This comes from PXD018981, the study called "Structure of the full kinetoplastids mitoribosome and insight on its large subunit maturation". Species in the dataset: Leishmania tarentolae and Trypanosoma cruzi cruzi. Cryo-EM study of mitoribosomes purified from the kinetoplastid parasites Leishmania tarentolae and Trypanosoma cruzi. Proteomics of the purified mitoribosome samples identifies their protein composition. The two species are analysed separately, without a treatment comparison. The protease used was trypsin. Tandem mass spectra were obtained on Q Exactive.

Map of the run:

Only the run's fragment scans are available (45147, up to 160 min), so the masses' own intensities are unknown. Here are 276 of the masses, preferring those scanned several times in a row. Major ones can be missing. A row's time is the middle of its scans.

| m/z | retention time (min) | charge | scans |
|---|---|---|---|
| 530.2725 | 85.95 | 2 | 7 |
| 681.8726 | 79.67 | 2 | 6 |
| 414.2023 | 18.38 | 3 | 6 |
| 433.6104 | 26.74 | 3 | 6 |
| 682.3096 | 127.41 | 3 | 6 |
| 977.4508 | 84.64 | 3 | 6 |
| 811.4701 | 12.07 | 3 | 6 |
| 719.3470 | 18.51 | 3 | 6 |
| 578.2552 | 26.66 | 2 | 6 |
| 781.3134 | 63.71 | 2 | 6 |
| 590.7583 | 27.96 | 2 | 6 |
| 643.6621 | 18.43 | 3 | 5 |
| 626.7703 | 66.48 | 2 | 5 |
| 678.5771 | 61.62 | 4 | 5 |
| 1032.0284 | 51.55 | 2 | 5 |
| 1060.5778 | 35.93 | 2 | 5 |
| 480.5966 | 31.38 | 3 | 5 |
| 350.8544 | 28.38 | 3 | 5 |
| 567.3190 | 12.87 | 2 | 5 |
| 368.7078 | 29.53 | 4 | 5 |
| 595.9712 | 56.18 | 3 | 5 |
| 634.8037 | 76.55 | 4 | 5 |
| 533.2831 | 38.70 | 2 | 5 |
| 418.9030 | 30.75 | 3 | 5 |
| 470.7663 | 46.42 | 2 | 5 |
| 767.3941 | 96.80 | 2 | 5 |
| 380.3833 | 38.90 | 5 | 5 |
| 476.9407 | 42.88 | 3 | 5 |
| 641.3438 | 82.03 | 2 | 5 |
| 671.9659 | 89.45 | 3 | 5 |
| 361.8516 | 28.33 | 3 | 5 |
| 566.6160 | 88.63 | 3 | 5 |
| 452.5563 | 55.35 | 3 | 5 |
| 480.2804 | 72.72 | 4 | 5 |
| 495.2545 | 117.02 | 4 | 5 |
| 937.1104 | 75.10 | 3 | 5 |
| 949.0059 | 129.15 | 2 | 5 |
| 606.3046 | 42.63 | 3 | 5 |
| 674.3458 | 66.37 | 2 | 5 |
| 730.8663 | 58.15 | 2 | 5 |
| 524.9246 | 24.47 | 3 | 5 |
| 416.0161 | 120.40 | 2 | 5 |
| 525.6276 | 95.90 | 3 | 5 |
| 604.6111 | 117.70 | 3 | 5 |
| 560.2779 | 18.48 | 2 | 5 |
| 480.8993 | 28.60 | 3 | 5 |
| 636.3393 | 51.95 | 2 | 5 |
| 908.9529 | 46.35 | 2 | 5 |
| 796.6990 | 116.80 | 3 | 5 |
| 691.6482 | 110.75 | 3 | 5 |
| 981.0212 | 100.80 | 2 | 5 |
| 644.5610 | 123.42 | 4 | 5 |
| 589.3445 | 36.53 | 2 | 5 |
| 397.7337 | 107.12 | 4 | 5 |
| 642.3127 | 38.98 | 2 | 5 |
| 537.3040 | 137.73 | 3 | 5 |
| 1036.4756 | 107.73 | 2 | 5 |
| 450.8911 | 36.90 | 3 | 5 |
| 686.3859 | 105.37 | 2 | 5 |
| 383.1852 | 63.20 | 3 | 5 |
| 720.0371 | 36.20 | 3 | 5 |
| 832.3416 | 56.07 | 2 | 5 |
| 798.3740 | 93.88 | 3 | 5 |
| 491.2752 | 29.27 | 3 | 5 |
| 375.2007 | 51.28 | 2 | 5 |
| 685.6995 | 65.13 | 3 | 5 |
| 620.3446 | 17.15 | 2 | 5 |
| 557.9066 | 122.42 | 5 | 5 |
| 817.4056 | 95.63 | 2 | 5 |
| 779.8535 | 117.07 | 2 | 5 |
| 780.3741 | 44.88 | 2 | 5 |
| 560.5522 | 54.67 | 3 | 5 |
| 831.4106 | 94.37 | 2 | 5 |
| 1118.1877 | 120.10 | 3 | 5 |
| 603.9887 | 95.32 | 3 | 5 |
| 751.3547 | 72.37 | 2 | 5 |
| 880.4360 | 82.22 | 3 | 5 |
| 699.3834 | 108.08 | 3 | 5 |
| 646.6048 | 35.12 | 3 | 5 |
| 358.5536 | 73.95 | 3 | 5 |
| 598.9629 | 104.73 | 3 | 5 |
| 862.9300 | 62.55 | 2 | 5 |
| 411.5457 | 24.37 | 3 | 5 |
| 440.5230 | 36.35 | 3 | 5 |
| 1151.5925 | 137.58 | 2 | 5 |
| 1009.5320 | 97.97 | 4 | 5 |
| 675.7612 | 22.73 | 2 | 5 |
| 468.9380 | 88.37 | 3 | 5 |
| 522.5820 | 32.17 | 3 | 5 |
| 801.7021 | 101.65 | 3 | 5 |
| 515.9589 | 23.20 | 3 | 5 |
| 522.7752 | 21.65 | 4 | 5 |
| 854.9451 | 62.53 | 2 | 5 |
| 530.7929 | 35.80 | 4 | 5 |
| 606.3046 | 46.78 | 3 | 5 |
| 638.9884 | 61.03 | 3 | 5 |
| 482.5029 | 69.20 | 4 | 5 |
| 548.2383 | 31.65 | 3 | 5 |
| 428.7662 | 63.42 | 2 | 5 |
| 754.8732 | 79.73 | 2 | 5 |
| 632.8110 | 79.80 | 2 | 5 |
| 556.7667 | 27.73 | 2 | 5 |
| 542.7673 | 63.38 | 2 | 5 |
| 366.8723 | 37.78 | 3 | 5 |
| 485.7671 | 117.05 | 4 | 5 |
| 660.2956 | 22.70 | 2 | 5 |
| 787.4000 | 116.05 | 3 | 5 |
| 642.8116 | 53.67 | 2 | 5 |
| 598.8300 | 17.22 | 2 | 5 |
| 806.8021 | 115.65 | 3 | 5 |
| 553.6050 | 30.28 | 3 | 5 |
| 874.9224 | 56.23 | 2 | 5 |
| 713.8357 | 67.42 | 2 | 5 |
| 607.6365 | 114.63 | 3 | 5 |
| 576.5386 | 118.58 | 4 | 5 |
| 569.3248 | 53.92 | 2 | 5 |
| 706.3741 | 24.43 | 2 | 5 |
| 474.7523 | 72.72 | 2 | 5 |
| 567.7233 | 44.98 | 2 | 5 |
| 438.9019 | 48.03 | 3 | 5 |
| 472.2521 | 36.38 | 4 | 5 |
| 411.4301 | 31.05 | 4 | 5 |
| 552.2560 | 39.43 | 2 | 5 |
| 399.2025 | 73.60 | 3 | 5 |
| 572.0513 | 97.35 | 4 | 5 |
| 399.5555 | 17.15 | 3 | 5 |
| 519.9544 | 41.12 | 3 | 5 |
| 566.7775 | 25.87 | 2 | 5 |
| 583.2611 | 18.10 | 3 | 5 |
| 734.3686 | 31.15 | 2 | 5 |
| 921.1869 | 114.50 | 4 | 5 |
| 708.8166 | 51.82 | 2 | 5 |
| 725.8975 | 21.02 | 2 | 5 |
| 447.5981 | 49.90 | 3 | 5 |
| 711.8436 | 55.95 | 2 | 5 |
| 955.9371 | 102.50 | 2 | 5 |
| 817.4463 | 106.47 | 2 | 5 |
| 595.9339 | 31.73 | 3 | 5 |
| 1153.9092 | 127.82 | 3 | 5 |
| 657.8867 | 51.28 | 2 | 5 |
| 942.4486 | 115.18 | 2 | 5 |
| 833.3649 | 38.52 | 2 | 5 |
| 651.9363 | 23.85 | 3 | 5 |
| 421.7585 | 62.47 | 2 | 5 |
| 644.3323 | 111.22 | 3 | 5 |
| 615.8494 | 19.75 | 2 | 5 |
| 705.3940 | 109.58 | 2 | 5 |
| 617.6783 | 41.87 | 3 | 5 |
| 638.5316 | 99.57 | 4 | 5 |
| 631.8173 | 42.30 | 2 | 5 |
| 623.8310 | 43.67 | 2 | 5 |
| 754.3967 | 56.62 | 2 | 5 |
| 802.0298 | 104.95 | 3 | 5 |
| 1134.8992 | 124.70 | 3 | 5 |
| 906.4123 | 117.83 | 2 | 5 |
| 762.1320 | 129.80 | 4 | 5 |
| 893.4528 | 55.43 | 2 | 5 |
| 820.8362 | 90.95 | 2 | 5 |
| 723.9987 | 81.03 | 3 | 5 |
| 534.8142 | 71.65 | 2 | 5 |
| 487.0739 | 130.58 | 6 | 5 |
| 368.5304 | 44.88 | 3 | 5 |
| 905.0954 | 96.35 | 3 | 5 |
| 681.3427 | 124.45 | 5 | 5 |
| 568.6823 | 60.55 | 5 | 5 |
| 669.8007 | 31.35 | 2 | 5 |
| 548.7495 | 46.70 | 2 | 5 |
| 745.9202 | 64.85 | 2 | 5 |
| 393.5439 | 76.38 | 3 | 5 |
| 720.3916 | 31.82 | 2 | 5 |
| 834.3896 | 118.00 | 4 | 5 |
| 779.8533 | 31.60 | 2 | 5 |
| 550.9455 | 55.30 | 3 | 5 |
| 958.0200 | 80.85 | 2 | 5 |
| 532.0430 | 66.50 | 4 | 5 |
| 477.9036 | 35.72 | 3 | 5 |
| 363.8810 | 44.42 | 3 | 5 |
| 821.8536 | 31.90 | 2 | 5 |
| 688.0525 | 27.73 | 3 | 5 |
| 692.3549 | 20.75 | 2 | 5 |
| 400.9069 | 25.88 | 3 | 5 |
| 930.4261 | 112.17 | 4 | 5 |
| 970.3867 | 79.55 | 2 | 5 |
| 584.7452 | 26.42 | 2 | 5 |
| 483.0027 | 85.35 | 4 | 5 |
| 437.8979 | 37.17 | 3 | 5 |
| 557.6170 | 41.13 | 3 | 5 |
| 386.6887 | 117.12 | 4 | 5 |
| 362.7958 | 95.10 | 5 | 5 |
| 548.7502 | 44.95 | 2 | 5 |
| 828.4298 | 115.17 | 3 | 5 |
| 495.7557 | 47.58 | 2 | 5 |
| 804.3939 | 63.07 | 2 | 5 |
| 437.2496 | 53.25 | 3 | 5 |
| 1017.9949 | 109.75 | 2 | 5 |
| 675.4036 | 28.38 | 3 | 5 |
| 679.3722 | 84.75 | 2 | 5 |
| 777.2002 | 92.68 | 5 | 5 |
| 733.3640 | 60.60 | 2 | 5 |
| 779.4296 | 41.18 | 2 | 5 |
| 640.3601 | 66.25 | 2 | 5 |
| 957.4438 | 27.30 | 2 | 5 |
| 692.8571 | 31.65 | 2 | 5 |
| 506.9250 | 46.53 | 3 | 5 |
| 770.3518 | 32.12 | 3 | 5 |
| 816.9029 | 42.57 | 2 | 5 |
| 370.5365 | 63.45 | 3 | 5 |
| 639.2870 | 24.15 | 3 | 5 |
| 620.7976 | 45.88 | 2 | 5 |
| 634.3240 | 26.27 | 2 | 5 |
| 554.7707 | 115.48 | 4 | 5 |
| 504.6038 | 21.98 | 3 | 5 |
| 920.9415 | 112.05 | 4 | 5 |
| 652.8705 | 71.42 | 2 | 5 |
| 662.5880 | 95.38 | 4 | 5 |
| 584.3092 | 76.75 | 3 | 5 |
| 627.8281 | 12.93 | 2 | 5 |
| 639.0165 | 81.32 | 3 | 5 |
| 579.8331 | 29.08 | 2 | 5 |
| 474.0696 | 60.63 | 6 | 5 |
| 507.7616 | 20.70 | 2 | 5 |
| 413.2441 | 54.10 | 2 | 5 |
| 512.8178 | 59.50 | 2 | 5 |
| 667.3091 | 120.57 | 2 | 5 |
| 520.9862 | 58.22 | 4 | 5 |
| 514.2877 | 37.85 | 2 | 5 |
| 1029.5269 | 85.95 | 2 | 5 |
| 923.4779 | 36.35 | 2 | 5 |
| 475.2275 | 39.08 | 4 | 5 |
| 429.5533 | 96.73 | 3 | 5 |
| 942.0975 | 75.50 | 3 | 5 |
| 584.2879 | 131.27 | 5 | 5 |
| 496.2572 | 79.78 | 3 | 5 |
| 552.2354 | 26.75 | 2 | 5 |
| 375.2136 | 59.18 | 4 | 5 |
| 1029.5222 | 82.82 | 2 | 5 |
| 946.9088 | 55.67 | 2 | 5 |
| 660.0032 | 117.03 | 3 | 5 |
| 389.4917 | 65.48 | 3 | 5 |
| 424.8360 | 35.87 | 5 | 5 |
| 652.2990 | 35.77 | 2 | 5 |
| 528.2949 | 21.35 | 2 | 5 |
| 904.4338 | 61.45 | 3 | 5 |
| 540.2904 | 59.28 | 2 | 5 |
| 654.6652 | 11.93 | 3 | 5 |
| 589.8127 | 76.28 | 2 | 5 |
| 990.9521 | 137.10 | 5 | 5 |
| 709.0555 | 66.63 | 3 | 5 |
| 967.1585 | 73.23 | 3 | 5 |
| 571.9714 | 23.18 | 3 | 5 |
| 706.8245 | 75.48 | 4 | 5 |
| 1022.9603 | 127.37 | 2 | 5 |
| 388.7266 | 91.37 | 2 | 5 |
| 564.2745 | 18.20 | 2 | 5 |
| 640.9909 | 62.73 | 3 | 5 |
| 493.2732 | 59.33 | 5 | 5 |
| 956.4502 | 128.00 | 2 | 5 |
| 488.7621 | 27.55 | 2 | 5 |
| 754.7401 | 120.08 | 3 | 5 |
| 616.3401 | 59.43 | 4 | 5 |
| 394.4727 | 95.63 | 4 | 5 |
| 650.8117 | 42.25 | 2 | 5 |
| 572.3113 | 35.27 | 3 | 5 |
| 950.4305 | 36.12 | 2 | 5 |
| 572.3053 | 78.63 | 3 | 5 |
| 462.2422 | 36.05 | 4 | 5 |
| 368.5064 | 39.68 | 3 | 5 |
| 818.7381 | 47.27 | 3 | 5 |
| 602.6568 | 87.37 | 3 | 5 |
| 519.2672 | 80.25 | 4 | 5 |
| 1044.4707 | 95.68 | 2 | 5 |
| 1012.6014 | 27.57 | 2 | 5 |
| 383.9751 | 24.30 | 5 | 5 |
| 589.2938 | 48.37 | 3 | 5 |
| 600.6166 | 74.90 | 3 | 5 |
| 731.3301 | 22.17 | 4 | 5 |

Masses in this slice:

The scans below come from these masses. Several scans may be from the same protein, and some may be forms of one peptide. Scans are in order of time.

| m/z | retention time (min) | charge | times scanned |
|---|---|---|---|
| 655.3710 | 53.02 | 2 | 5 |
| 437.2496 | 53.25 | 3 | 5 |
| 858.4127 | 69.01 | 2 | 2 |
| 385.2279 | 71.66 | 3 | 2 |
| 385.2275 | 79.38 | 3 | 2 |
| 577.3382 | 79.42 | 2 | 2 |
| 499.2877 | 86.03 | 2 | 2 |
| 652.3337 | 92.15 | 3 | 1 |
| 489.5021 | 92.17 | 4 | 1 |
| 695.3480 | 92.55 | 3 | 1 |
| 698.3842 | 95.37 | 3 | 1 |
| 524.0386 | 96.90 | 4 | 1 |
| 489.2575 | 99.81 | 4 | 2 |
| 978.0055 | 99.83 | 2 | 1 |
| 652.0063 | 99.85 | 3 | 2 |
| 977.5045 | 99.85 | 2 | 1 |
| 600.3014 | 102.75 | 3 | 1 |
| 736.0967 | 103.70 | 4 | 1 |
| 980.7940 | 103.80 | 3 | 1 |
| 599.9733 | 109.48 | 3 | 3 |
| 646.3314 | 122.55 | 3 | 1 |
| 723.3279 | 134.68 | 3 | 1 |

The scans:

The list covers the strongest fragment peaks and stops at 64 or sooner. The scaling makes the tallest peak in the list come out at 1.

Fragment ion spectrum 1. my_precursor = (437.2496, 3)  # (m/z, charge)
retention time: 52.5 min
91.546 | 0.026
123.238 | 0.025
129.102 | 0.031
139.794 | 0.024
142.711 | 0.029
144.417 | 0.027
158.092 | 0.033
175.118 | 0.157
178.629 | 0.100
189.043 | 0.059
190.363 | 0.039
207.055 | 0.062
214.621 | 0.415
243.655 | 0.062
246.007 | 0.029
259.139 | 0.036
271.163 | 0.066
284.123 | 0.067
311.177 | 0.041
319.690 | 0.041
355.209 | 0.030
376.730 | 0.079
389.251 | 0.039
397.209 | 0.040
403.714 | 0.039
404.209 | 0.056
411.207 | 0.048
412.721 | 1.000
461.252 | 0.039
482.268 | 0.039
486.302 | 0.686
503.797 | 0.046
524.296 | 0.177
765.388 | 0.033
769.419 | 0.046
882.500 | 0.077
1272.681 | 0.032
Matches:
  RRDLPADPITR, high, 99%
Peak labels:
- 175.118: y1
- 389.251: y3
- 486.302: y4
- 243.655: y4++
- 769.419: y7
- 882.500: y8
- 214.621: b3++
- 271.163: b4++
- 319.690: b5++
- 355.209: b6++
- 412.721: b7++
- 461.252: b8++
- 158.092: y1-NH3
- 259.139: y2-NH3
- 411.207: b3-NH3
- 524.296: b4-NH3
- 311.177: b5-NH3++
- 403.714: b7-H2O++
- 404.209: b7-NH3++
- 284.123: internal PAD
- 397.209: internal DLPA
- 482.268: internal RDLP

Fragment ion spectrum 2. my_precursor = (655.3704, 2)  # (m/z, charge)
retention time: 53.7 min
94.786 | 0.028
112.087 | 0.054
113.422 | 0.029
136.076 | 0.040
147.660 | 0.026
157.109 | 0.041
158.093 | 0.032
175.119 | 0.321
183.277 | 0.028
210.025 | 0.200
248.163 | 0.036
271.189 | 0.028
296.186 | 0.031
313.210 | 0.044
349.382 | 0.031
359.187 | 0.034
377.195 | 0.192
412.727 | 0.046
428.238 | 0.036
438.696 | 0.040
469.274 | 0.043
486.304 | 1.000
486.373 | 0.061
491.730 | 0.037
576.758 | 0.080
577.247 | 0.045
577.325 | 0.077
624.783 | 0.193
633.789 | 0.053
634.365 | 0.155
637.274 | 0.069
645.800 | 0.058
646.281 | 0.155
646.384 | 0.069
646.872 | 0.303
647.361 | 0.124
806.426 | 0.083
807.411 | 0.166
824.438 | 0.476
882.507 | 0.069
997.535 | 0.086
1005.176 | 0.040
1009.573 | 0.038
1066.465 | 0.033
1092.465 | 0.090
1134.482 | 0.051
The same neutral mass as scan 1, at another charge. Shared peaks include scan 1's b7++, y1, y4 and y8.
Matches:
  RRDLPADPITR, high, 99%
Peak labels:
- 175.119: y1
- 486.304: y4
- 882.507: y8
- 997.535: y9
- 577.325: y10++
- 313.210: b2
- 428.238: b3
- 824.438: b7
- 412.727: b7++
- 157.109: y1-H2O
- 158.093: y1-NH3
- 469.274: y4-NH3
- 296.186: b2-NH3
- 806.426: b7-H2O
- 807.411: b7-NH3
- 112.087: immonium R-NH3

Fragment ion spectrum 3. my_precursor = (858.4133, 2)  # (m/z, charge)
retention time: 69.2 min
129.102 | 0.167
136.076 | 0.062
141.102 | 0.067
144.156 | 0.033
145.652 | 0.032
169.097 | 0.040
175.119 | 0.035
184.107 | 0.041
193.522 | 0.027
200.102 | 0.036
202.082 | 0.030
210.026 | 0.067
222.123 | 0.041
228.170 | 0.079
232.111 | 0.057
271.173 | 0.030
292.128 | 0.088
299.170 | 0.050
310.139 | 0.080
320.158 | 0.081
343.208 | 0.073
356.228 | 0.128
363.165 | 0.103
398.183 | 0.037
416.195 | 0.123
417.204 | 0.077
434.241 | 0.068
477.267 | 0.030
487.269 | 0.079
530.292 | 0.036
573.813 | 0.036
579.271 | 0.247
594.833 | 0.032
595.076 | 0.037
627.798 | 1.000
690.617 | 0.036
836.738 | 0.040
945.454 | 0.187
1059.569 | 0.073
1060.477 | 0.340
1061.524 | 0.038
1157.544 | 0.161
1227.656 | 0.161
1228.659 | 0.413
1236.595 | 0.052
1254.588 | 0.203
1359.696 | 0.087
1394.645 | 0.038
Matches:
  VYGAAPPN[Deamidated]GTGQMQPAR, fairly high, 90%
Peak labels:
- 175.119: y1
- 343.208: y3
- 945.454: y9
- 1060.477: y10
- 1157.544: y11
- 579.271: y11++
- 1254.588: y12
- 627.798: y12++
- 320.158: b3
- 141.102: internal AP-CO
- 169.097: internal AP
- 200.102: internal GAA
- 292.128: internal YGA
- 310.139: internal PPN[Deamidated]
- 363.165: internal YGAA
- 136.076: immonium Y

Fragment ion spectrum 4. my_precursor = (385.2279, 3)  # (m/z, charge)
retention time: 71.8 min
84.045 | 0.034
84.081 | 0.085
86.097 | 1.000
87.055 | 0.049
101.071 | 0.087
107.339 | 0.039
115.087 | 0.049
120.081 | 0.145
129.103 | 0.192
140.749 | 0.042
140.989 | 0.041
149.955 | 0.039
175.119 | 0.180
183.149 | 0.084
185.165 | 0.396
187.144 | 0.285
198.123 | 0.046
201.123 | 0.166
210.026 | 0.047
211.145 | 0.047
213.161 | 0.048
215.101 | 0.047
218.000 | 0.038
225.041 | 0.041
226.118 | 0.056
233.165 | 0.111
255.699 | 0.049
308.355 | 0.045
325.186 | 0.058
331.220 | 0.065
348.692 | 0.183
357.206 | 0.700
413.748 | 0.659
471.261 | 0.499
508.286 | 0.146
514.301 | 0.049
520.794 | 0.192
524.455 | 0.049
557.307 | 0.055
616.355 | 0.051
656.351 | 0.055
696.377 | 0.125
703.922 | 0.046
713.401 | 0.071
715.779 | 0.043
Matches:
  LVDLPGVERR, high, 99%
Peak labels:
- 175.119: y1
- 331.220: y2
- 616.355: y5
- 713.401: y6
- 357.206: y6++
- 413.748: y7++
- 471.261: y8++
- 520.794: y9++
- 213.161: b2
- 696.377: y6-NH3
- 348.692: y6-NH3++
- 185.165: a2
- 183.149: internal LP-CO
- 211.145: internal LP
- 215.101: internal VD
- 84.045: immonium E-H2O
- 86.097: immonium L/I

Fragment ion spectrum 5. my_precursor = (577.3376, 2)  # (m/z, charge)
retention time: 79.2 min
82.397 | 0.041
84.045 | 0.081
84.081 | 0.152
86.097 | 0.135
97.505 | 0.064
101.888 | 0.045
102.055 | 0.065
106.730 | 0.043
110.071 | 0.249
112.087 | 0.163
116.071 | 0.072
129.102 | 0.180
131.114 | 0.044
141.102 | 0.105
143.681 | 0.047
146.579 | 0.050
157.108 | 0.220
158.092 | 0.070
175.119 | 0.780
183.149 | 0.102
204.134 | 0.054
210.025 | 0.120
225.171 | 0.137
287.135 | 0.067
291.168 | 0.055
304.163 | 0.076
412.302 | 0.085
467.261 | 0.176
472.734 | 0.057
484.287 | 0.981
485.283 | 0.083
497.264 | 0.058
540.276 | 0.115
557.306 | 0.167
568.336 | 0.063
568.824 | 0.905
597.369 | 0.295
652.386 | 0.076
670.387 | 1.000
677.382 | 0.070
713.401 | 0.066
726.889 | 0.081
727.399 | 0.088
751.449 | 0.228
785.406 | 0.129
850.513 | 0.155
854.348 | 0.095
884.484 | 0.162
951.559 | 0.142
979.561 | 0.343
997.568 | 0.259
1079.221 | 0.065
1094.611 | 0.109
Matches:
  RLVDLPGVER, high, 99%
Peak labels:
- 175.119: y1
- 304.163: y2
- 557.306: y5
- 670.387: y6
- 785.406: y7
- 884.484: y8
- 997.568: y9
- 484.287: b4
- 597.369: b5
- 751.449: b7
- 850.513: b8
- 979.561: b9
- 157.108: y1-H2O
- 158.092: y1-NH3
- 287.135: y2-NH3
- 540.276: y5-NH3
- 652.386: y6-H2O
- 467.261: b4-NH3
- 951.559: a9
- 568.336: precursor-H2O++
- 568.824: precursor-NH3++
- 84.045: immonium E-H2O
- 86.097: immonium L/I
- 102.055: immonium E
- 112.087: immonium R-NH3

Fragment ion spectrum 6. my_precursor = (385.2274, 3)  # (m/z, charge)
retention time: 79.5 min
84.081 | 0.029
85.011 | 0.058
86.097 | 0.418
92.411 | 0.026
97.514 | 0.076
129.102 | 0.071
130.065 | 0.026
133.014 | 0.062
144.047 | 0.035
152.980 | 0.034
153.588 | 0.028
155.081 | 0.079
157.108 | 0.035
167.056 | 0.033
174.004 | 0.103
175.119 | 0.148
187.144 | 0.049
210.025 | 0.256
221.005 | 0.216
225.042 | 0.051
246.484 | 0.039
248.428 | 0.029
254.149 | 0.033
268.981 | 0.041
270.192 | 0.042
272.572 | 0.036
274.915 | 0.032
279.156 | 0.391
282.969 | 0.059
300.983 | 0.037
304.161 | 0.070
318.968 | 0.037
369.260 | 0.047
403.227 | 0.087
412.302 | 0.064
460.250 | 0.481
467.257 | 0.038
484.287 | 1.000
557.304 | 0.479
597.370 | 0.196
The same neutral mass as scan 5, in a different charge state and at about the same time. The peaks in common include scan 5's b4, b5, y1, y2 and y5.
Matches:
  RLVDLPGVER, high, 99%
Peak labels:
- 175.119: y1
- 304.161: y2
- 403.227: y3
- 460.250: y4
- 557.304: y5
- 279.156: y5++
- 270.192: b2
- 369.260: b3
- 484.287: b4
- 597.370: b5
- 157.108: y1-H2O
- 467.257: b4-NH3
- 155.081: internal PG
- 254.149: internal PGV
- 86.097: immonium L/I

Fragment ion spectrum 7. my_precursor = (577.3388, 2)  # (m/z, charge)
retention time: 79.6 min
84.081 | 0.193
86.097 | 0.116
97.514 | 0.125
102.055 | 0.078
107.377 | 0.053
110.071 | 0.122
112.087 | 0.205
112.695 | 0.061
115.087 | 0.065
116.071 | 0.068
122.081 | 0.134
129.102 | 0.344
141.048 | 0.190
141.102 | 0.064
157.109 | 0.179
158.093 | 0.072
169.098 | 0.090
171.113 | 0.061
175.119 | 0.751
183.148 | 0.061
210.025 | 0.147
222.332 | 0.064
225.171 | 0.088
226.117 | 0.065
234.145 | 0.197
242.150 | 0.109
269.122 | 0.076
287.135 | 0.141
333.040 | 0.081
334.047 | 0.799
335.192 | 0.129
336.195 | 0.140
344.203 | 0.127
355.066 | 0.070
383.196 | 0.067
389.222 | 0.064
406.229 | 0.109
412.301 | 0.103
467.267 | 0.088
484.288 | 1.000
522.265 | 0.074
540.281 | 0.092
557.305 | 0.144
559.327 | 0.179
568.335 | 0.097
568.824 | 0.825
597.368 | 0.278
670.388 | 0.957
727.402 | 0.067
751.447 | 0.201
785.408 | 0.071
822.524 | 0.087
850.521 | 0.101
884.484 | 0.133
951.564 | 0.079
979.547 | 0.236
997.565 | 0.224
Same precursor as scan 5 and at about the same time. The peaks in common include scan 5's b8, b9, y1, y5, y6, y7, y8 and y9.
Matches:
  RLVDLPGVER, high, 99%
Peak labels:
- 175.119: y1
- 557.305: y5
- 670.388: y6
- 785.408: y7
- 884.484: y8
- 997.565: y9
- 484.288: b4
- 597.368: b5
- 751.447: b7
- 850.521: b8
- 979.547: b9
- 157.109: y1-H2O
- 158.093: y1-NH3
- 287.135: y2-NH3
- 540.281: y5-NH3
- 467.267: b4-NH3
- 822.524: a8
- 951.564: a9
- 568.335: precursor-H2O++
- 568.824: precursor-NH3++
- 86.097: immonium L/I
- 102.055: immonium E
- 112.087: immonium R-NH3

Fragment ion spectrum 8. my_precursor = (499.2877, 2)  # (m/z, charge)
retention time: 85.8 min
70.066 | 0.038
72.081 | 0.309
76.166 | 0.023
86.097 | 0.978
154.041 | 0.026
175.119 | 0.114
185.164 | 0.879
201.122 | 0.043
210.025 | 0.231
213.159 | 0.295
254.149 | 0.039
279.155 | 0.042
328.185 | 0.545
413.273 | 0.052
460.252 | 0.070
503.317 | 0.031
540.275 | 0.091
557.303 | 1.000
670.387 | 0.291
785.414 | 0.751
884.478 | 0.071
Compared with scan 6, this peptide measures about 156.10 Da lighter. The peaks in common include scan 6's y1, y4, y5 and y5++. Shifted by that mass: that scan's b3 to 213.159 (b2 here), b4 to 328.185 (b3 here).
Matches:
  LVDLPGVER, high, 99%
Peak labels:
- 175.119: y1
- 460.252: y4
- 557.303: y5
- 279.155: y5++
- 670.387: y6
- 785.414: y7
- 884.478: y8
- 213.159: b2
- 328.185: b3
- 540.275: y5-NH3
- 185.164: a2
- 254.149: internal PGV
- 70.066: immonium P
- 72.081: immonium V
- 86.097: immonium L/I

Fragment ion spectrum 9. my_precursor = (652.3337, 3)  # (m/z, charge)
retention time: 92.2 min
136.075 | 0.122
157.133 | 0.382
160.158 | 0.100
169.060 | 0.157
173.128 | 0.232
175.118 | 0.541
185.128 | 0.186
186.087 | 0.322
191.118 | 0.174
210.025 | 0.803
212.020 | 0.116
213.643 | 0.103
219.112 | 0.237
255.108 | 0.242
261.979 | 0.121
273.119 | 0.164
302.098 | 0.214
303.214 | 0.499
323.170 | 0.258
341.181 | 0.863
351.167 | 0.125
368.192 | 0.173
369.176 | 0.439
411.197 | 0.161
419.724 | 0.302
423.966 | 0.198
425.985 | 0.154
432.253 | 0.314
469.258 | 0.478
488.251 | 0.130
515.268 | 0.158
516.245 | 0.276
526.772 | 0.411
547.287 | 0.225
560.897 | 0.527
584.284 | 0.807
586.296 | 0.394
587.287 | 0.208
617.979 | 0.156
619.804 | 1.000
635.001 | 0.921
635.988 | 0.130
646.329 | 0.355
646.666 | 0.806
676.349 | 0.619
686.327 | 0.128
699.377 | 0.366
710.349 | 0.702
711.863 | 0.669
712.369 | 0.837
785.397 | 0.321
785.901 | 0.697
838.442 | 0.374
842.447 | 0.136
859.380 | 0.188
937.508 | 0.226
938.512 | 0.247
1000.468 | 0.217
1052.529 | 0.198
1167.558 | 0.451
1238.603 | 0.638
Matches:
  QGSLFAIAN[Deamidated]DVKYDEKR, high, 99%
Peak labels:
- 175.118: y1
- 303.214: y2
- 432.253: y3
- 547.287: y4
- 710.349: y5
- 838.442: y6
- 419.724: y6++
- 937.508: y7
- 469.258: y7++
- 1052.529: y8
- 526.772: y8++
- 1167.558: y9
- 584.284: y9++
- 1238.603: y10
- 619.804: y10++
- 676.349: y11++
- 711.863: y12++
- 785.397: y13++
- 186.087: b2
- 273.119: b3
- 169.060: b2-NH3
- 255.108: b3-H2O
- 368.192: b4-H2O
- 369.176: b4-NH3
- 516.245: b5-NH3
- 586.296: b6-H2O
- 587.287: b6-NH3
- 699.377: b7-H2O
- 1000.468: b10-H2O
- 646.329: precursor-H2O+++
- 157.133: internal AI-CO
- 185.128: internal AI
- 191.118: internal FA-CO
- 219.112: internal FA
- 302.098: internal AN[Deamidated]D
- 136.075: immonium Y
- 646.666: precursor-H2O+++ isotope
- 712.369: y12++ isotope
- 938.512: y7 isotope

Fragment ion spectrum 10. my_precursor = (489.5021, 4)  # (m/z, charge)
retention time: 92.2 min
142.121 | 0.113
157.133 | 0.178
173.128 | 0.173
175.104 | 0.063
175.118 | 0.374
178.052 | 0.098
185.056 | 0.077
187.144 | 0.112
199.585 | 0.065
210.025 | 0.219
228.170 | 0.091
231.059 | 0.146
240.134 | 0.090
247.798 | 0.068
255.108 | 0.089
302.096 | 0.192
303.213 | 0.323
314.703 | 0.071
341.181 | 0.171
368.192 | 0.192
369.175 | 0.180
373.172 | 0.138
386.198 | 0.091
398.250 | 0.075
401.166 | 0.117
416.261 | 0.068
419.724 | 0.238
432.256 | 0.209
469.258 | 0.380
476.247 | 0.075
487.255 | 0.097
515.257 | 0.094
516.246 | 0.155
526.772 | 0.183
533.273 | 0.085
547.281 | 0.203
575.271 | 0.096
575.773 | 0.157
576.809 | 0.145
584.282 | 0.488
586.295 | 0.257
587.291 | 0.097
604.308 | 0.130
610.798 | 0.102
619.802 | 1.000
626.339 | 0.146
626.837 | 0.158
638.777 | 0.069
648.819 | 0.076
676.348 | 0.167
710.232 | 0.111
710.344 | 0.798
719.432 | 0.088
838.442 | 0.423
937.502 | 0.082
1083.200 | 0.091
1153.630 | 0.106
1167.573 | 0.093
Same neutral mass as scan 9, at another charge and at about the same time. Shared peaks include scan 9's y6++, y7, y7++, y8++, y9, y9++, y10++ and y11++.
Matches:
  QGSLFAIAN[Deamidated]DVKYDEKR, high, 99%
Peak labels:
- 175.118: y1
- 303.213: y2
- 432.256: y3
- 547.281: y4
- 710.344: y5
- 838.442: y6
- 419.724: y6++
- 937.502: y7
- 469.258: y7++
- 526.772: y8++
- 1167.573: y9
- 584.282: y9++
- 619.802: y10++
- 676.348: y11++
- 386.198: b4
- 533.273: b5
- 604.308: b6
- 575.271: y9-H2O++
- 575.773: y9-NH3++
- 610.798: y10-H2O++
- 255.108: b3-H2O
- 368.192: b4-H2O
- 369.175: b4-NH3
- 515.257: b5-H2O
- 516.246: b5-NH3
- 586.295: b6-H2O
- 228.170: internal VK
- 231.059: internal N[Deamidated]D
- 302.096: internal AN[Deamidated]D
- 373.172: internal DEK
- 401.166: internal AN[Deamidated]DV

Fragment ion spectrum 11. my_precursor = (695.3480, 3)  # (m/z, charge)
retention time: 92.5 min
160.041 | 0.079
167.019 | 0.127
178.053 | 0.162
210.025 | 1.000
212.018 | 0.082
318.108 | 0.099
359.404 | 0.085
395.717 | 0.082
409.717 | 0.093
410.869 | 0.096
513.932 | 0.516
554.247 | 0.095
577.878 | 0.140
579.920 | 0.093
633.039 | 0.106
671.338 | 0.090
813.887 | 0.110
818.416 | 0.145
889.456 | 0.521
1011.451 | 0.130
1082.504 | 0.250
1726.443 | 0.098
Matches:
  ERQGSLFAIAN[Deamidated]DVKYDEK, fairly high, 85%
Peak labels:
- 554.247: y4
- 1082.504: y9
- 818.416: b7
- 409.717: b7++
- 889.456: b8

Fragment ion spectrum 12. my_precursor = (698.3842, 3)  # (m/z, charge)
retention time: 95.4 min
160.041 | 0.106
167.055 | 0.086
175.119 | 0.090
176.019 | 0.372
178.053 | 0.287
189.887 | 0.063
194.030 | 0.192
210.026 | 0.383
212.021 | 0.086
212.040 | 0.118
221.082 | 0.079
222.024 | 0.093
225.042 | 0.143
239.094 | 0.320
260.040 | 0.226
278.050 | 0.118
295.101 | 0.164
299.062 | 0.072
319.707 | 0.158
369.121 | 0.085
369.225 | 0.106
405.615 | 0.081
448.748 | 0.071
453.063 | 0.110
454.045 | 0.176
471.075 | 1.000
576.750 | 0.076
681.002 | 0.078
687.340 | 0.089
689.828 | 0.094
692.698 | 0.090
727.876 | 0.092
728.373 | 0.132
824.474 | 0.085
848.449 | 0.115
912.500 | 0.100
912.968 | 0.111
Matches:
  LRQQLNAMLEEERLPPR, fairly high, 90%
Peak labels:
- 175.119: y1
- 369.225: y3
- 319.707: y5++
- 448.748: y7++
- 727.876: y12++
- 848.449: y14++
- 824.474: b7
- 728.373: b12++

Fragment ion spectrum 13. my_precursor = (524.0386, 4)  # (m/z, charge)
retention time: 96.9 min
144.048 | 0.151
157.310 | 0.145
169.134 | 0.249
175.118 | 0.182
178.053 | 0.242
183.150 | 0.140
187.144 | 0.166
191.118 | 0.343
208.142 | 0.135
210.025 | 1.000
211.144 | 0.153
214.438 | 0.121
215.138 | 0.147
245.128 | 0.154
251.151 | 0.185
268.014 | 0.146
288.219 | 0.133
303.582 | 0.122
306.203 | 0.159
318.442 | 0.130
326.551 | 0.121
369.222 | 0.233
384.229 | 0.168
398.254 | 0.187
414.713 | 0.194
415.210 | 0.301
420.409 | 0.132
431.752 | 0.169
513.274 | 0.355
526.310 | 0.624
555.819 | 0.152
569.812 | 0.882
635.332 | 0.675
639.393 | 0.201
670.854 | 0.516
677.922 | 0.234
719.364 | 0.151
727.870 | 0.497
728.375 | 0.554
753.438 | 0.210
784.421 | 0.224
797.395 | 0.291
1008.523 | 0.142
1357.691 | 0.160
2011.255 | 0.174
The same neutral mass as scan 12, in a different charge state, but 2 min later. Recurring here: scan 12's b12++, y1, y3 and y12++.
Matches:
  LRQQLNAMLEEERLPPR, high, 99%
Peak labels:
- 175.118: y1
- 369.222: y3
- 384.229: y6++
- 513.274: y8++
- 569.812: y9++
- 635.332: y10++
- 670.854: y11++
- 727.870: y12++
- 784.421: y13++
- 398.254: b3
- 526.310: b4
- 639.393: b5
- 753.438: b6
- 728.375: b12++
- 1008.523: y8-NH3
- 191.118: b3-NH3++
- 719.364: b12-H2O++
- 183.150: internal LP-CO
- 211.144: internal LP

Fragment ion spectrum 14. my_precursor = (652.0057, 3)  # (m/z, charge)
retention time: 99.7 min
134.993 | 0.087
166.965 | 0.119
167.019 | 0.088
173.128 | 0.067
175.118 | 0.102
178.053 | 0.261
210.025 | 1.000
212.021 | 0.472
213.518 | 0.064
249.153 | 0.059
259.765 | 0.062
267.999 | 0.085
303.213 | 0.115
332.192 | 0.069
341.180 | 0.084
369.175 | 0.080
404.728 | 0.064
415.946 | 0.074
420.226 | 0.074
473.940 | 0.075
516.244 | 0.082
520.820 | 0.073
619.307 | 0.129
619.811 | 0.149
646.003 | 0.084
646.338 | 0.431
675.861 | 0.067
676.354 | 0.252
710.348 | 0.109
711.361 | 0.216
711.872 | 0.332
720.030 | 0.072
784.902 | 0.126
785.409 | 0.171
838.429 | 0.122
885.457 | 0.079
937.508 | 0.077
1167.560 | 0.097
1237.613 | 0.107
Compared with scan 9, this peptide measures about 0.98 Da lighter. The peaks in common include that scan's y1, y2, y5, y6 and y7. Shifted by that mass, divided by the ion's charge: that scan's y10 to 1237.613, y10++ to 619.307, y11++ to 675.861, y12++ to 711.361, y13++ to 784.902.
Matches:
  QGSLFAIANDVKYDEKR, high, 99%
Peak labels:
- 175.118: y1
- 303.213: y2
- 710.348: y5
- 838.429: y6
- 937.508: y7
- 1237.613: y10
- 619.307: y10++
- 675.861: y11++
- 711.361: y12++
- 784.902: y13++
- 369.175: b4-NH3
- 516.244: b5-NH3
- 885.457: b9-NH3
- 646.003: precursor-H2O+++
- 646.338: precursor-NH3+++
- 619.811: y10++ isotope
- 785.409: y13++ isotope

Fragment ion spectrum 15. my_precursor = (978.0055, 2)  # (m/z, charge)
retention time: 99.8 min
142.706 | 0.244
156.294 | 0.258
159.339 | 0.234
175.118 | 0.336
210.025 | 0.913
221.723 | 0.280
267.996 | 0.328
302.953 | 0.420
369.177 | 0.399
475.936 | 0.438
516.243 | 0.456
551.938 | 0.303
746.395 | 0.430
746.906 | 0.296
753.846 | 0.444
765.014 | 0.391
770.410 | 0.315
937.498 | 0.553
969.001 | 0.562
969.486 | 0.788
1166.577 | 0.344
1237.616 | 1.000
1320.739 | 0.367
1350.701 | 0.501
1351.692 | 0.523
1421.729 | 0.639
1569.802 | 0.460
Matches:
  QGSLFAIANDVKYDEKR as its M+1 isotope, fairly high, 90%
Peak labels:
- 175.118: y1
- 937.498: y7
- 1166.577: y9
- 1237.616: y10
- 1350.701: y11
- 1421.729: y12
- 369.177: b4-NH3
- 516.243: b5-NH3
- 770.410: b8-H2O
- 969.001: precursor-NH3++

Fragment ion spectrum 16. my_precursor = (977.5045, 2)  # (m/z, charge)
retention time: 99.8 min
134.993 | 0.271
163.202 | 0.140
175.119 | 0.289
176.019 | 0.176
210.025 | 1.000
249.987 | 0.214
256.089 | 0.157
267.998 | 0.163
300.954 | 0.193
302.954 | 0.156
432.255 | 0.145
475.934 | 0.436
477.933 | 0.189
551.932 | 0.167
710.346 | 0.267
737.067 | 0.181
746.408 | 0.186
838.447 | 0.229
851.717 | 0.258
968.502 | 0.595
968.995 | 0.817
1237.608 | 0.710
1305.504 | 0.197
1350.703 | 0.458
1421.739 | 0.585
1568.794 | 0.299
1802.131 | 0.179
Same neutral mass as scan 14, in a different charge state and at about the same time. Shared peaks include that scan's y1, y5, y6 and y10.
Matches:
  QGSLFAIANDVKYDEKR, high, 99%
Peak labels:
- 175.119: y1
- 432.255: y3
- 710.346: y5
- 838.447: y6
- 1237.608: y10
- 1350.703: y11
- 1421.739: y12
- 1568.794: y13
- 256.089: b3-NH3
- 968.502: precursor-H2O++
- 968.995: precursor-NH3++

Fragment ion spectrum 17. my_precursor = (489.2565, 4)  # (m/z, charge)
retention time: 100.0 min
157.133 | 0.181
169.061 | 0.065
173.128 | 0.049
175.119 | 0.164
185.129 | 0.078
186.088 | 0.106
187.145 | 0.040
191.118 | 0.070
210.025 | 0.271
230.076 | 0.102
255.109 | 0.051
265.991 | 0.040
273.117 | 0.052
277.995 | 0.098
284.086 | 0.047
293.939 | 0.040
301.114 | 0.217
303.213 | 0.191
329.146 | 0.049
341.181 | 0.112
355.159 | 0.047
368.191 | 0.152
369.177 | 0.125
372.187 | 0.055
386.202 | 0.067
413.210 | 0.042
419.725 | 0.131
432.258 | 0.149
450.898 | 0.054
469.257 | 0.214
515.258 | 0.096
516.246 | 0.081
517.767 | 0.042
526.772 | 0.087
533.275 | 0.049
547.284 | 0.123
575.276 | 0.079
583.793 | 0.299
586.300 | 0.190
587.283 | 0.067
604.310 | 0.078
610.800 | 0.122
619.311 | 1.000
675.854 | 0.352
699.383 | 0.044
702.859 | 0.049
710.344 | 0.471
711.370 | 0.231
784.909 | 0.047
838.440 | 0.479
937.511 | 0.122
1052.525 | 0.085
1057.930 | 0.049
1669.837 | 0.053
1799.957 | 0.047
Same neutral mass as scan 14, in a different charge state and at about the same time. Recurring here: that scan's y2, y5, y6, y7, y10++, y11++, y12++ and y13++.
Matches:
  QGSLFAIANDVKYDEKR, high, 99%
Peak labels:
- 175.119: y1
- 303.213: y2
- 432.258: y3
- 547.284: y4
- 710.344: y5
- 838.440: y6
- 419.725: y6++
- 937.511: y7
- 469.257: y7++
- 1052.525: y8
- 526.772: y8++
- 583.793: y9++
- 619.311: y10++
- 413.210: y10+++
- 675.854: y11++
- 450.898: y11+++
- 711.370: y12++
- 784.909: y13++
- 186.088: b2
- 273.117: b3
- 386.202: b4
- 533.275: b5
- 604.310: b6
- 517.767: y8-H2O++
- 575.276: y9-NH3++
- 610.800: y10-NH3++
- 702.859: y12-NH3++
- 169.061: b2-NH3
- 255.109: b3-H2O
- 368.191: b4-H2O
- 369.177: b4-NH3
- 515.258: b5-H2O
- 516.246: b5-NH3
- 586.300: b6-H2O
- 587.283: b6-NH3
- 699.383: b7-H2O
- 157.133: internal AI-CO
- 185.129: internal AI
- 230.076: internal ND
- 301.114: internal AND
- 329.146: internal NDV

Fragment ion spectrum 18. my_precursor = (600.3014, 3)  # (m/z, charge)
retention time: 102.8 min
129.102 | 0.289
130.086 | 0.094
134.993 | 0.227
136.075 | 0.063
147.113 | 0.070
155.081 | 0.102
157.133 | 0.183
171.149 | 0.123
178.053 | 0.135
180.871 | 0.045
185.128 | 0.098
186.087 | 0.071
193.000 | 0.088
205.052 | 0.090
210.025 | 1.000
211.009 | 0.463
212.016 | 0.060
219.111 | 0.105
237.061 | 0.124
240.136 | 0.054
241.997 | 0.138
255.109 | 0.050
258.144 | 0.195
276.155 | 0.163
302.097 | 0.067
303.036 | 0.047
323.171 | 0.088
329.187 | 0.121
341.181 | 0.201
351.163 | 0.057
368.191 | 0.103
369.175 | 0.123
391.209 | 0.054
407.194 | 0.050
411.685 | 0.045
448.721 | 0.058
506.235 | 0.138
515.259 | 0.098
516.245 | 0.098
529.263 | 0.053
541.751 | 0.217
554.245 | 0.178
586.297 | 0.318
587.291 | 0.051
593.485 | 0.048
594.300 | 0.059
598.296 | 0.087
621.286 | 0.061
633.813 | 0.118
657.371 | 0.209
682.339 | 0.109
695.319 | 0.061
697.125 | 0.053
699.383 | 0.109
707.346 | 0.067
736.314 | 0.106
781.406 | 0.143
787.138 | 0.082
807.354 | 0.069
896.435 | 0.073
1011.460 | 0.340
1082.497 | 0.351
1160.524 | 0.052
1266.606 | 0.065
Against scan 9, the neutral mass is about 156.10 Da lighter. The peaks in common include scan 9's b2. Shifted by that mass: scan 9's y2 to 147.113 (y1 here), y3 to 276.155 (y2 here), y5 to 554.245 (y4 here), y6 to 682.339 (y5 here), y7 to 781.406 (y6 here).
Matches:
  QGSLFAIAN[Deamidated]DVKYDEK, high, 99%
Peak labels:
- 147.113: y1
- 276.155: y2
- 554.245: y4
- 682.339: y5
- 781.406: y6
- 391.209: y6++
- 896.435: y7
- 448.721: y7++
- 1011.460: y8
- 506.235: y8++
- 1082.497: y9
- 541.751: y9++
- 598.296: y10++
- 633.813: y11++
- 707.346: y12++
- 186.087: b2
- 129.102: y1-H2O
- 130.086: y1-NH3
- 258.144: y2-H2O
- 255.109: b3-H2O
- 368.191: b4-H2O
- 369.175: b4-NH3
- 515.259: b5-H2O
- 516.245: b5-NH3
- 586.297: b6-H2O
- 699.383: b7-H2O
- 594.300: precursor-H2O+++
- 157.133: internal AI-CO
- 185.128: internal AI
- 219.111: internal FA
- 302.097: internal AN[Deamidated]D
- 407.194: internal KYD
- 136.075: immonium Y

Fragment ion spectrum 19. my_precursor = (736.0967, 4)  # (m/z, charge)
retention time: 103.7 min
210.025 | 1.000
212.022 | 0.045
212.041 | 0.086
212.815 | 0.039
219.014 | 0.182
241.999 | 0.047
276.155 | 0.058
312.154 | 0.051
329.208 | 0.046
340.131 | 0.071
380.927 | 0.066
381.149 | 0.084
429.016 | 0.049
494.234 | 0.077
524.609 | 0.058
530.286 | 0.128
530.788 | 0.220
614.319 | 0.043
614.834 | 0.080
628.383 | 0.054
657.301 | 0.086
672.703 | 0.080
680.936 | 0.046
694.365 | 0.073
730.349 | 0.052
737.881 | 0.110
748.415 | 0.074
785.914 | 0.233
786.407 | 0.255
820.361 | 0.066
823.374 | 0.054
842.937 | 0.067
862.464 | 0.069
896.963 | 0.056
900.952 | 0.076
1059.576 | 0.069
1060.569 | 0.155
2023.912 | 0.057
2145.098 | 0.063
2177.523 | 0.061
Matches:
  GDHALYYGTYDNPSLQDEDRIQIEK as its M+1 isotope, fairly high, 85%
Peak labels:
- 276.155: y2
- 785.914: y13++
- 842.937: y14++
- 381.149: b4
- 494.234: b5
- 657.301: b6
- 820.361: b7

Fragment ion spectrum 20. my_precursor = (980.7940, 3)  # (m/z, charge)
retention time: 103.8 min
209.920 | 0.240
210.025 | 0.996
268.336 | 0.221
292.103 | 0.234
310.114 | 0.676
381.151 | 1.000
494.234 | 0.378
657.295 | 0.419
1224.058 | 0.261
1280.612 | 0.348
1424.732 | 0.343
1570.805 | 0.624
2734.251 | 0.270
Matches:
  GDHALYYGTYDNPSLQDEDRIQIEK, low, 60%
Peak labels:
- 1570.805: y13
- 1280.612: y21++
- 310.114: b3
- 381.151: b4
- 494.234: b5
- 657.295: b6
- 292.103: b3-H2O

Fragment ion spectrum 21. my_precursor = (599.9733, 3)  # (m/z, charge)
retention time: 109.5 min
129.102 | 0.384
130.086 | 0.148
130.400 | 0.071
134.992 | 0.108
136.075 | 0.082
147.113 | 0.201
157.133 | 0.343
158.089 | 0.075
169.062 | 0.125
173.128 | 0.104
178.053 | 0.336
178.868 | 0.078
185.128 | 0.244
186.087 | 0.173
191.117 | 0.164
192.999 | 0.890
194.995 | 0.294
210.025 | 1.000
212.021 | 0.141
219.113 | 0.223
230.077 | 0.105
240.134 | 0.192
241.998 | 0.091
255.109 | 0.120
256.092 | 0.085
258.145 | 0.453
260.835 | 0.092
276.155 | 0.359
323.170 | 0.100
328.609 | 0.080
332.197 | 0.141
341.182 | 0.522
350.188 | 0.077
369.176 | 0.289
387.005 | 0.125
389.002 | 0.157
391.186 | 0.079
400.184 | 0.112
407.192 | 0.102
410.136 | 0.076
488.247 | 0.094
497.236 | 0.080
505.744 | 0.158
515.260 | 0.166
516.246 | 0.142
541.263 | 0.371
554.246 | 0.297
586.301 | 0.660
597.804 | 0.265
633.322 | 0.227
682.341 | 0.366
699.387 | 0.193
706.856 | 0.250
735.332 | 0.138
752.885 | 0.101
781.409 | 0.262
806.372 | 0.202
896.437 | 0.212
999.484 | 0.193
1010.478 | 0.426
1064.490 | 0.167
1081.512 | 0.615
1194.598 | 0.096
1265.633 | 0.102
Compared with scan 18, this peptide measures about 0.98 Da lighter. Recurring here: scan 18's b2, y1, y2, y4, y5, y6 and y7. Shifted by that mass, divided by the ion's charge: scan 18's y8 to 1010.478, y8++ to 505.744, y9 to 1081.512, y9++ to 541.263, y10++ to 597.804.
Matches:
  QGSLFAIANDVKYDEK, high, 99%
Peak labels:
- 147.113: y1
- 276.155: y2
- 391.186: y3
- 554.246: y4
- 682.341: y5
- 781.409: y6
- 896.437: y7
- 1010.478: y8
- 505.744: y8++
- 1081.512: y9
- 541.263: y9++
- 1194.598: y10
- 597.804: y10++
- 1265.633: y11
- 633.322: y11++
- 706.856: y12++
- 186.087: b2
- 129.102: y1-H2O
- 130.086: y1-NH3
- 258.145: y2-H2O
- 1064.490: y9-NH3
- 169.062: b2-NH3
- 255.109: b3-H2O
- 256.092: b3-NH3
- 369.176: b4-NH3
- 515.260: b5-H2O
- 516.246: b5-NH3
- 586.301: b6-H2O
- 699.387: b7-H2O
- 999.484: b10-H2O
- 157.133: internal AI-CO
- 185.128: internal AI
- 191.117: internal FA-CO
- 219.113: internal FA
- 230.077: internal ND
- 332.197: internal LFA
- 400.184: internal ANDV
- 407.192: internal KYD
- 136.075: immonium Y

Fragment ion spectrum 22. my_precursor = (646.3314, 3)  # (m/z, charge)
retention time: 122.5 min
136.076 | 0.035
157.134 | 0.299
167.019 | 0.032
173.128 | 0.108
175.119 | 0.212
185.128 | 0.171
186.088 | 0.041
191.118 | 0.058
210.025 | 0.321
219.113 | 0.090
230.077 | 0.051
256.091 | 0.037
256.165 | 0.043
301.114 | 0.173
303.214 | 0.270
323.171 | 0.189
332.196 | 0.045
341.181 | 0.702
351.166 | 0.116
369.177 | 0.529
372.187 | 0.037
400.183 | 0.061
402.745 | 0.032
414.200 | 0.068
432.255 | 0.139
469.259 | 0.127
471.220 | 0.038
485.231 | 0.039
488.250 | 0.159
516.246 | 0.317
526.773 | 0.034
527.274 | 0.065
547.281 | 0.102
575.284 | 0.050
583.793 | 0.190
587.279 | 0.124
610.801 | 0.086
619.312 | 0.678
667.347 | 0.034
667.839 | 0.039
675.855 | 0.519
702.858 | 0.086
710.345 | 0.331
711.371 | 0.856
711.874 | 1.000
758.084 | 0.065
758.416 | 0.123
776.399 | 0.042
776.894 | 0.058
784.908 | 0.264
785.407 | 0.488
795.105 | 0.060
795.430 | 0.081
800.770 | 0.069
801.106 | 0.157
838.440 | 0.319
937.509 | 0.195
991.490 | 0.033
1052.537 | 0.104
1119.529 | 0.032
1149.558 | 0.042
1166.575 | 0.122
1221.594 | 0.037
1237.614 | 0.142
Against scan 16, this peptide measures about 17.02 Da lighter. The peaks in common include that scan's y1, y3, y5, y6 and y10.
Matches:
  [Gln->pyro-Glu]-QGSLFAIANDVKYDEKR, high, 99%
Peak labels:
- 175.119: y1
- 303.214: y2
- 432.255: y3
- 547.281: y4
- 710.345: y5
- 838.440: y6
- 937.509: y7
- 469.259: y7++
- 1052.537: y8
- 526.773: y8++
- 1166.575: y9
- 583.793: y9++
- 1237.614: y10
- 619.312: y10++
- 675.855: y11++
- 711.371: y12++
- 784.908: y13++
- 256.091: b3
- 369.177: b4
- 516.246: b5
- 587.279: b6
- 1149.558: y9-NH3
- 575.284: y9-NH3++
- 610.801: y10-NH3++
- 667.347: y11-NH3++
- 702.858: y12-NH3++
- 776.399: y13-NH3++
- 351.166: b4-H2O
- 341.181: a4
- 488.250: a5
- 157.134: internal AI-CO
- 185.128: internal AI
- 186.088: internal AN
- 191.118: internal FA-CO
- 219.113: internal FA
- 230.077: internal ND
- 256.165: internal AIA
- 301.114: internal AND
- 332.196: internal LFA
- 400.183: internal ANDV
- 414.200: internal IAND
- 136.076: immonium Y
- 711.874: y12++ isotope
- 776.894: y13-NH3++ isotope
- 785.407: y13++ isotope

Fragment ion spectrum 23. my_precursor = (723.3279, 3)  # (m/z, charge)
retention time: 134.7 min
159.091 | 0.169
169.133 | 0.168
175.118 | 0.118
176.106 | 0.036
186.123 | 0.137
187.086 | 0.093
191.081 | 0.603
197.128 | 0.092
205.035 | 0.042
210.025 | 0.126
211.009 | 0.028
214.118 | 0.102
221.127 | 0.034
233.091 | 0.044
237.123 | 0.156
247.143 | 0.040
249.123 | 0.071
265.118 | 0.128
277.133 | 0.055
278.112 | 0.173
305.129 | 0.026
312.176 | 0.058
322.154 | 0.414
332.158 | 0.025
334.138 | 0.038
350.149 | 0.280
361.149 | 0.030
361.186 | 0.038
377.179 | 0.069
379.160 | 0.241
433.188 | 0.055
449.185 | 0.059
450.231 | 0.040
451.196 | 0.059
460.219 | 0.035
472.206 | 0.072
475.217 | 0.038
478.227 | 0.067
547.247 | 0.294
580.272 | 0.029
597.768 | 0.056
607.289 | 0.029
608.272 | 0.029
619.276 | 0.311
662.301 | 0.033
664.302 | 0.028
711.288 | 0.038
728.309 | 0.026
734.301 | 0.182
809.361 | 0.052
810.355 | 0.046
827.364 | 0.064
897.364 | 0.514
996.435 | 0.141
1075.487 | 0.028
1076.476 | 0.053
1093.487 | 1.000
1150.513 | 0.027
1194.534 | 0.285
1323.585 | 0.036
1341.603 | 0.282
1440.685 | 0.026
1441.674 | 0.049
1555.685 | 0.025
Matches:
  YWTYNVFTPVYDFC[Carbamidomethyl]HR, high, 99%
Peak labels:
- 175.118: y1
- 312.176: y2
- 472.206: y3
- 619.276: y4
- 734.301: y5
- 897.364: y6
- 449.185: y6++
- 996.435: y7
- 1093.487: y8
- 547.247: y8++
- 1194.534: y9
- 597.768: y9++
- 1341.603: y10
- 350.149: b2
- 451.196: b3
- 728.309: b5
- 827.364: b6
- 1075.487: b8
- 1323.585: y10-H2O
- 662.301: y10-H2O++
- 433.188: b3-H2O
- 809.361: b6-H2O
- 322.154: a2
- 169.133: internal PV-CO
- 186.123: internal NV-CO
- 197.128: internal PV
- 214.118: internal NV
- 221.127: internal FT-CO
- 237.123: internal TY-CO
- 247.143: internal VF
- 249.123: internal FT
- 265.118: internal TY
- 278.112: internal YN
- 361.149: internal TYN-H2O
- 361.186: internal NVF
- 377.179: internal YNV
- 379.160: internal TYN
- 475.217: internal PVYD
- 478.227: internal TYNV
- 159.091: immonium W

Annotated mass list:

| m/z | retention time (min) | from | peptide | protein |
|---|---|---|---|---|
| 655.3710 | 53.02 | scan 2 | RRDLPADPITR | 30S ribosomal protein S8 (A0A2V2XTC2) |
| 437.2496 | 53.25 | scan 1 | RRDLPADPITR | 30S ribosomal protein S8 (A0A2V2XTC2) |
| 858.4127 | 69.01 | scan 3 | VYGAAPPN[Deamidated]GTGQMQPAR | 30S ribosomal protein S8 (A0A2V2XTC2) |
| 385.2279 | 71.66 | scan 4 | LVDLPGVERR | 30S ribosomal protein S8 (A0A2V2XTC2) |
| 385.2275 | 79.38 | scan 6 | RLVDLPGVER | 30S ribosomal protein S8 (A0A2V2XTC2) |
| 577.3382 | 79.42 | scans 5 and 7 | RLVDLPGVER | 30S ribosomal protein S8 (A0A2V2XTC2) |
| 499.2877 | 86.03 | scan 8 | LVDLPGVER | 30S ribosomal protein S8 (A0A2V2XTC2) |
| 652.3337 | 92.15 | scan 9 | QGSLFAIAN[Deamidated]DVKYDEKR | 30S ribosomal protein S8 (A0A2V2XTC2) |
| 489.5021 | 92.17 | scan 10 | QGSLFAIAN[Deamidated]DVKYDEKR | 30S ribosomal protein S8 (A0A2V2XTC2) |
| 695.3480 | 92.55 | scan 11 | ERQGSLFAIAN[Deamidated]DVKYDEK | 30S ribosomal protein S8 (A0A2V2XTC2) |
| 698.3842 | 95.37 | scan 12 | LRQQLNAMLEEERLPPR | 30S ribosomal protein S8 (A0A2V2XTC2) |
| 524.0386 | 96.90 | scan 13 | LRQQLNAMLEEERLPPR | 30S ribosomal protein S8 (A0A2V2XTC2) |
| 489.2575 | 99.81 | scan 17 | QGSLFAIANDVKYDEKR | 30S ribosomal protein S8 (A0A2V2XTC2) |
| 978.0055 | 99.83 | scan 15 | QGSLFAIANDVKYDEKR as its M+1 isotope | 30S ribosomal protein S8 (A0A2V2XTC2) |
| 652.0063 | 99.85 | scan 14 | QGSLFAIANDVKYDEKR | 30S ribosomal protein S8 (A0A2V2XTC2) |
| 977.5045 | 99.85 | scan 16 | QGSLFAIANDVKYDEKR | 30S ribosomal protein S8 (A0A2V2XTC2) |
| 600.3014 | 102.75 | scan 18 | QGSLFAIAN[Deamidated]DVKYDEK | 30S ribosomal protein S8 (A0A2V2XTC2) |
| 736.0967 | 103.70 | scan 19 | GDHALYYGTYDNPSLQDEDRIQIEK as its M+1 isotope | 30S ribosomal protein S8 (A0A2V2XTC2) |
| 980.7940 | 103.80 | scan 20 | GDHALYYGTYDNPSLQDEDRIQIEK (uncertain) | 30S ribosomal protein S8 (A0A2V2XTC2), if the peptide is right |
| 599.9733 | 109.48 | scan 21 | QGSLFAIANDVKYDEK | 30S ribosomal protein S8 (A0A2V2XTC2) |
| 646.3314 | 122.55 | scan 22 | [Gln->pyro-Glu]-QGSLFAIANDVKYDEKR | 30S ribosomal protein S8 (A0A2V2XTC2) |
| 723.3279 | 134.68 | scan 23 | YWTYNVFTPVYDFC[Carbamidomethyl]HR | 30S ribosomal protein S8 (A0A2V2XTC2) |

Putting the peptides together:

- Scans 1, 2, 3, 4, 5, 6, 7, 8, 9, 10, 11, 12, 13, 14, 15, 16, 17, 18, 19, 21, 22 and 23: 11 peptides of 30S ribosomal protein S8 (C3747_2g599, A0A2V2XTC2, Trypanosoma cruzi). These scans cover residues 12-28, 37-72, 90-110, 117-141 and 146-161 of its 285 residues. Scan 20 may belong here too.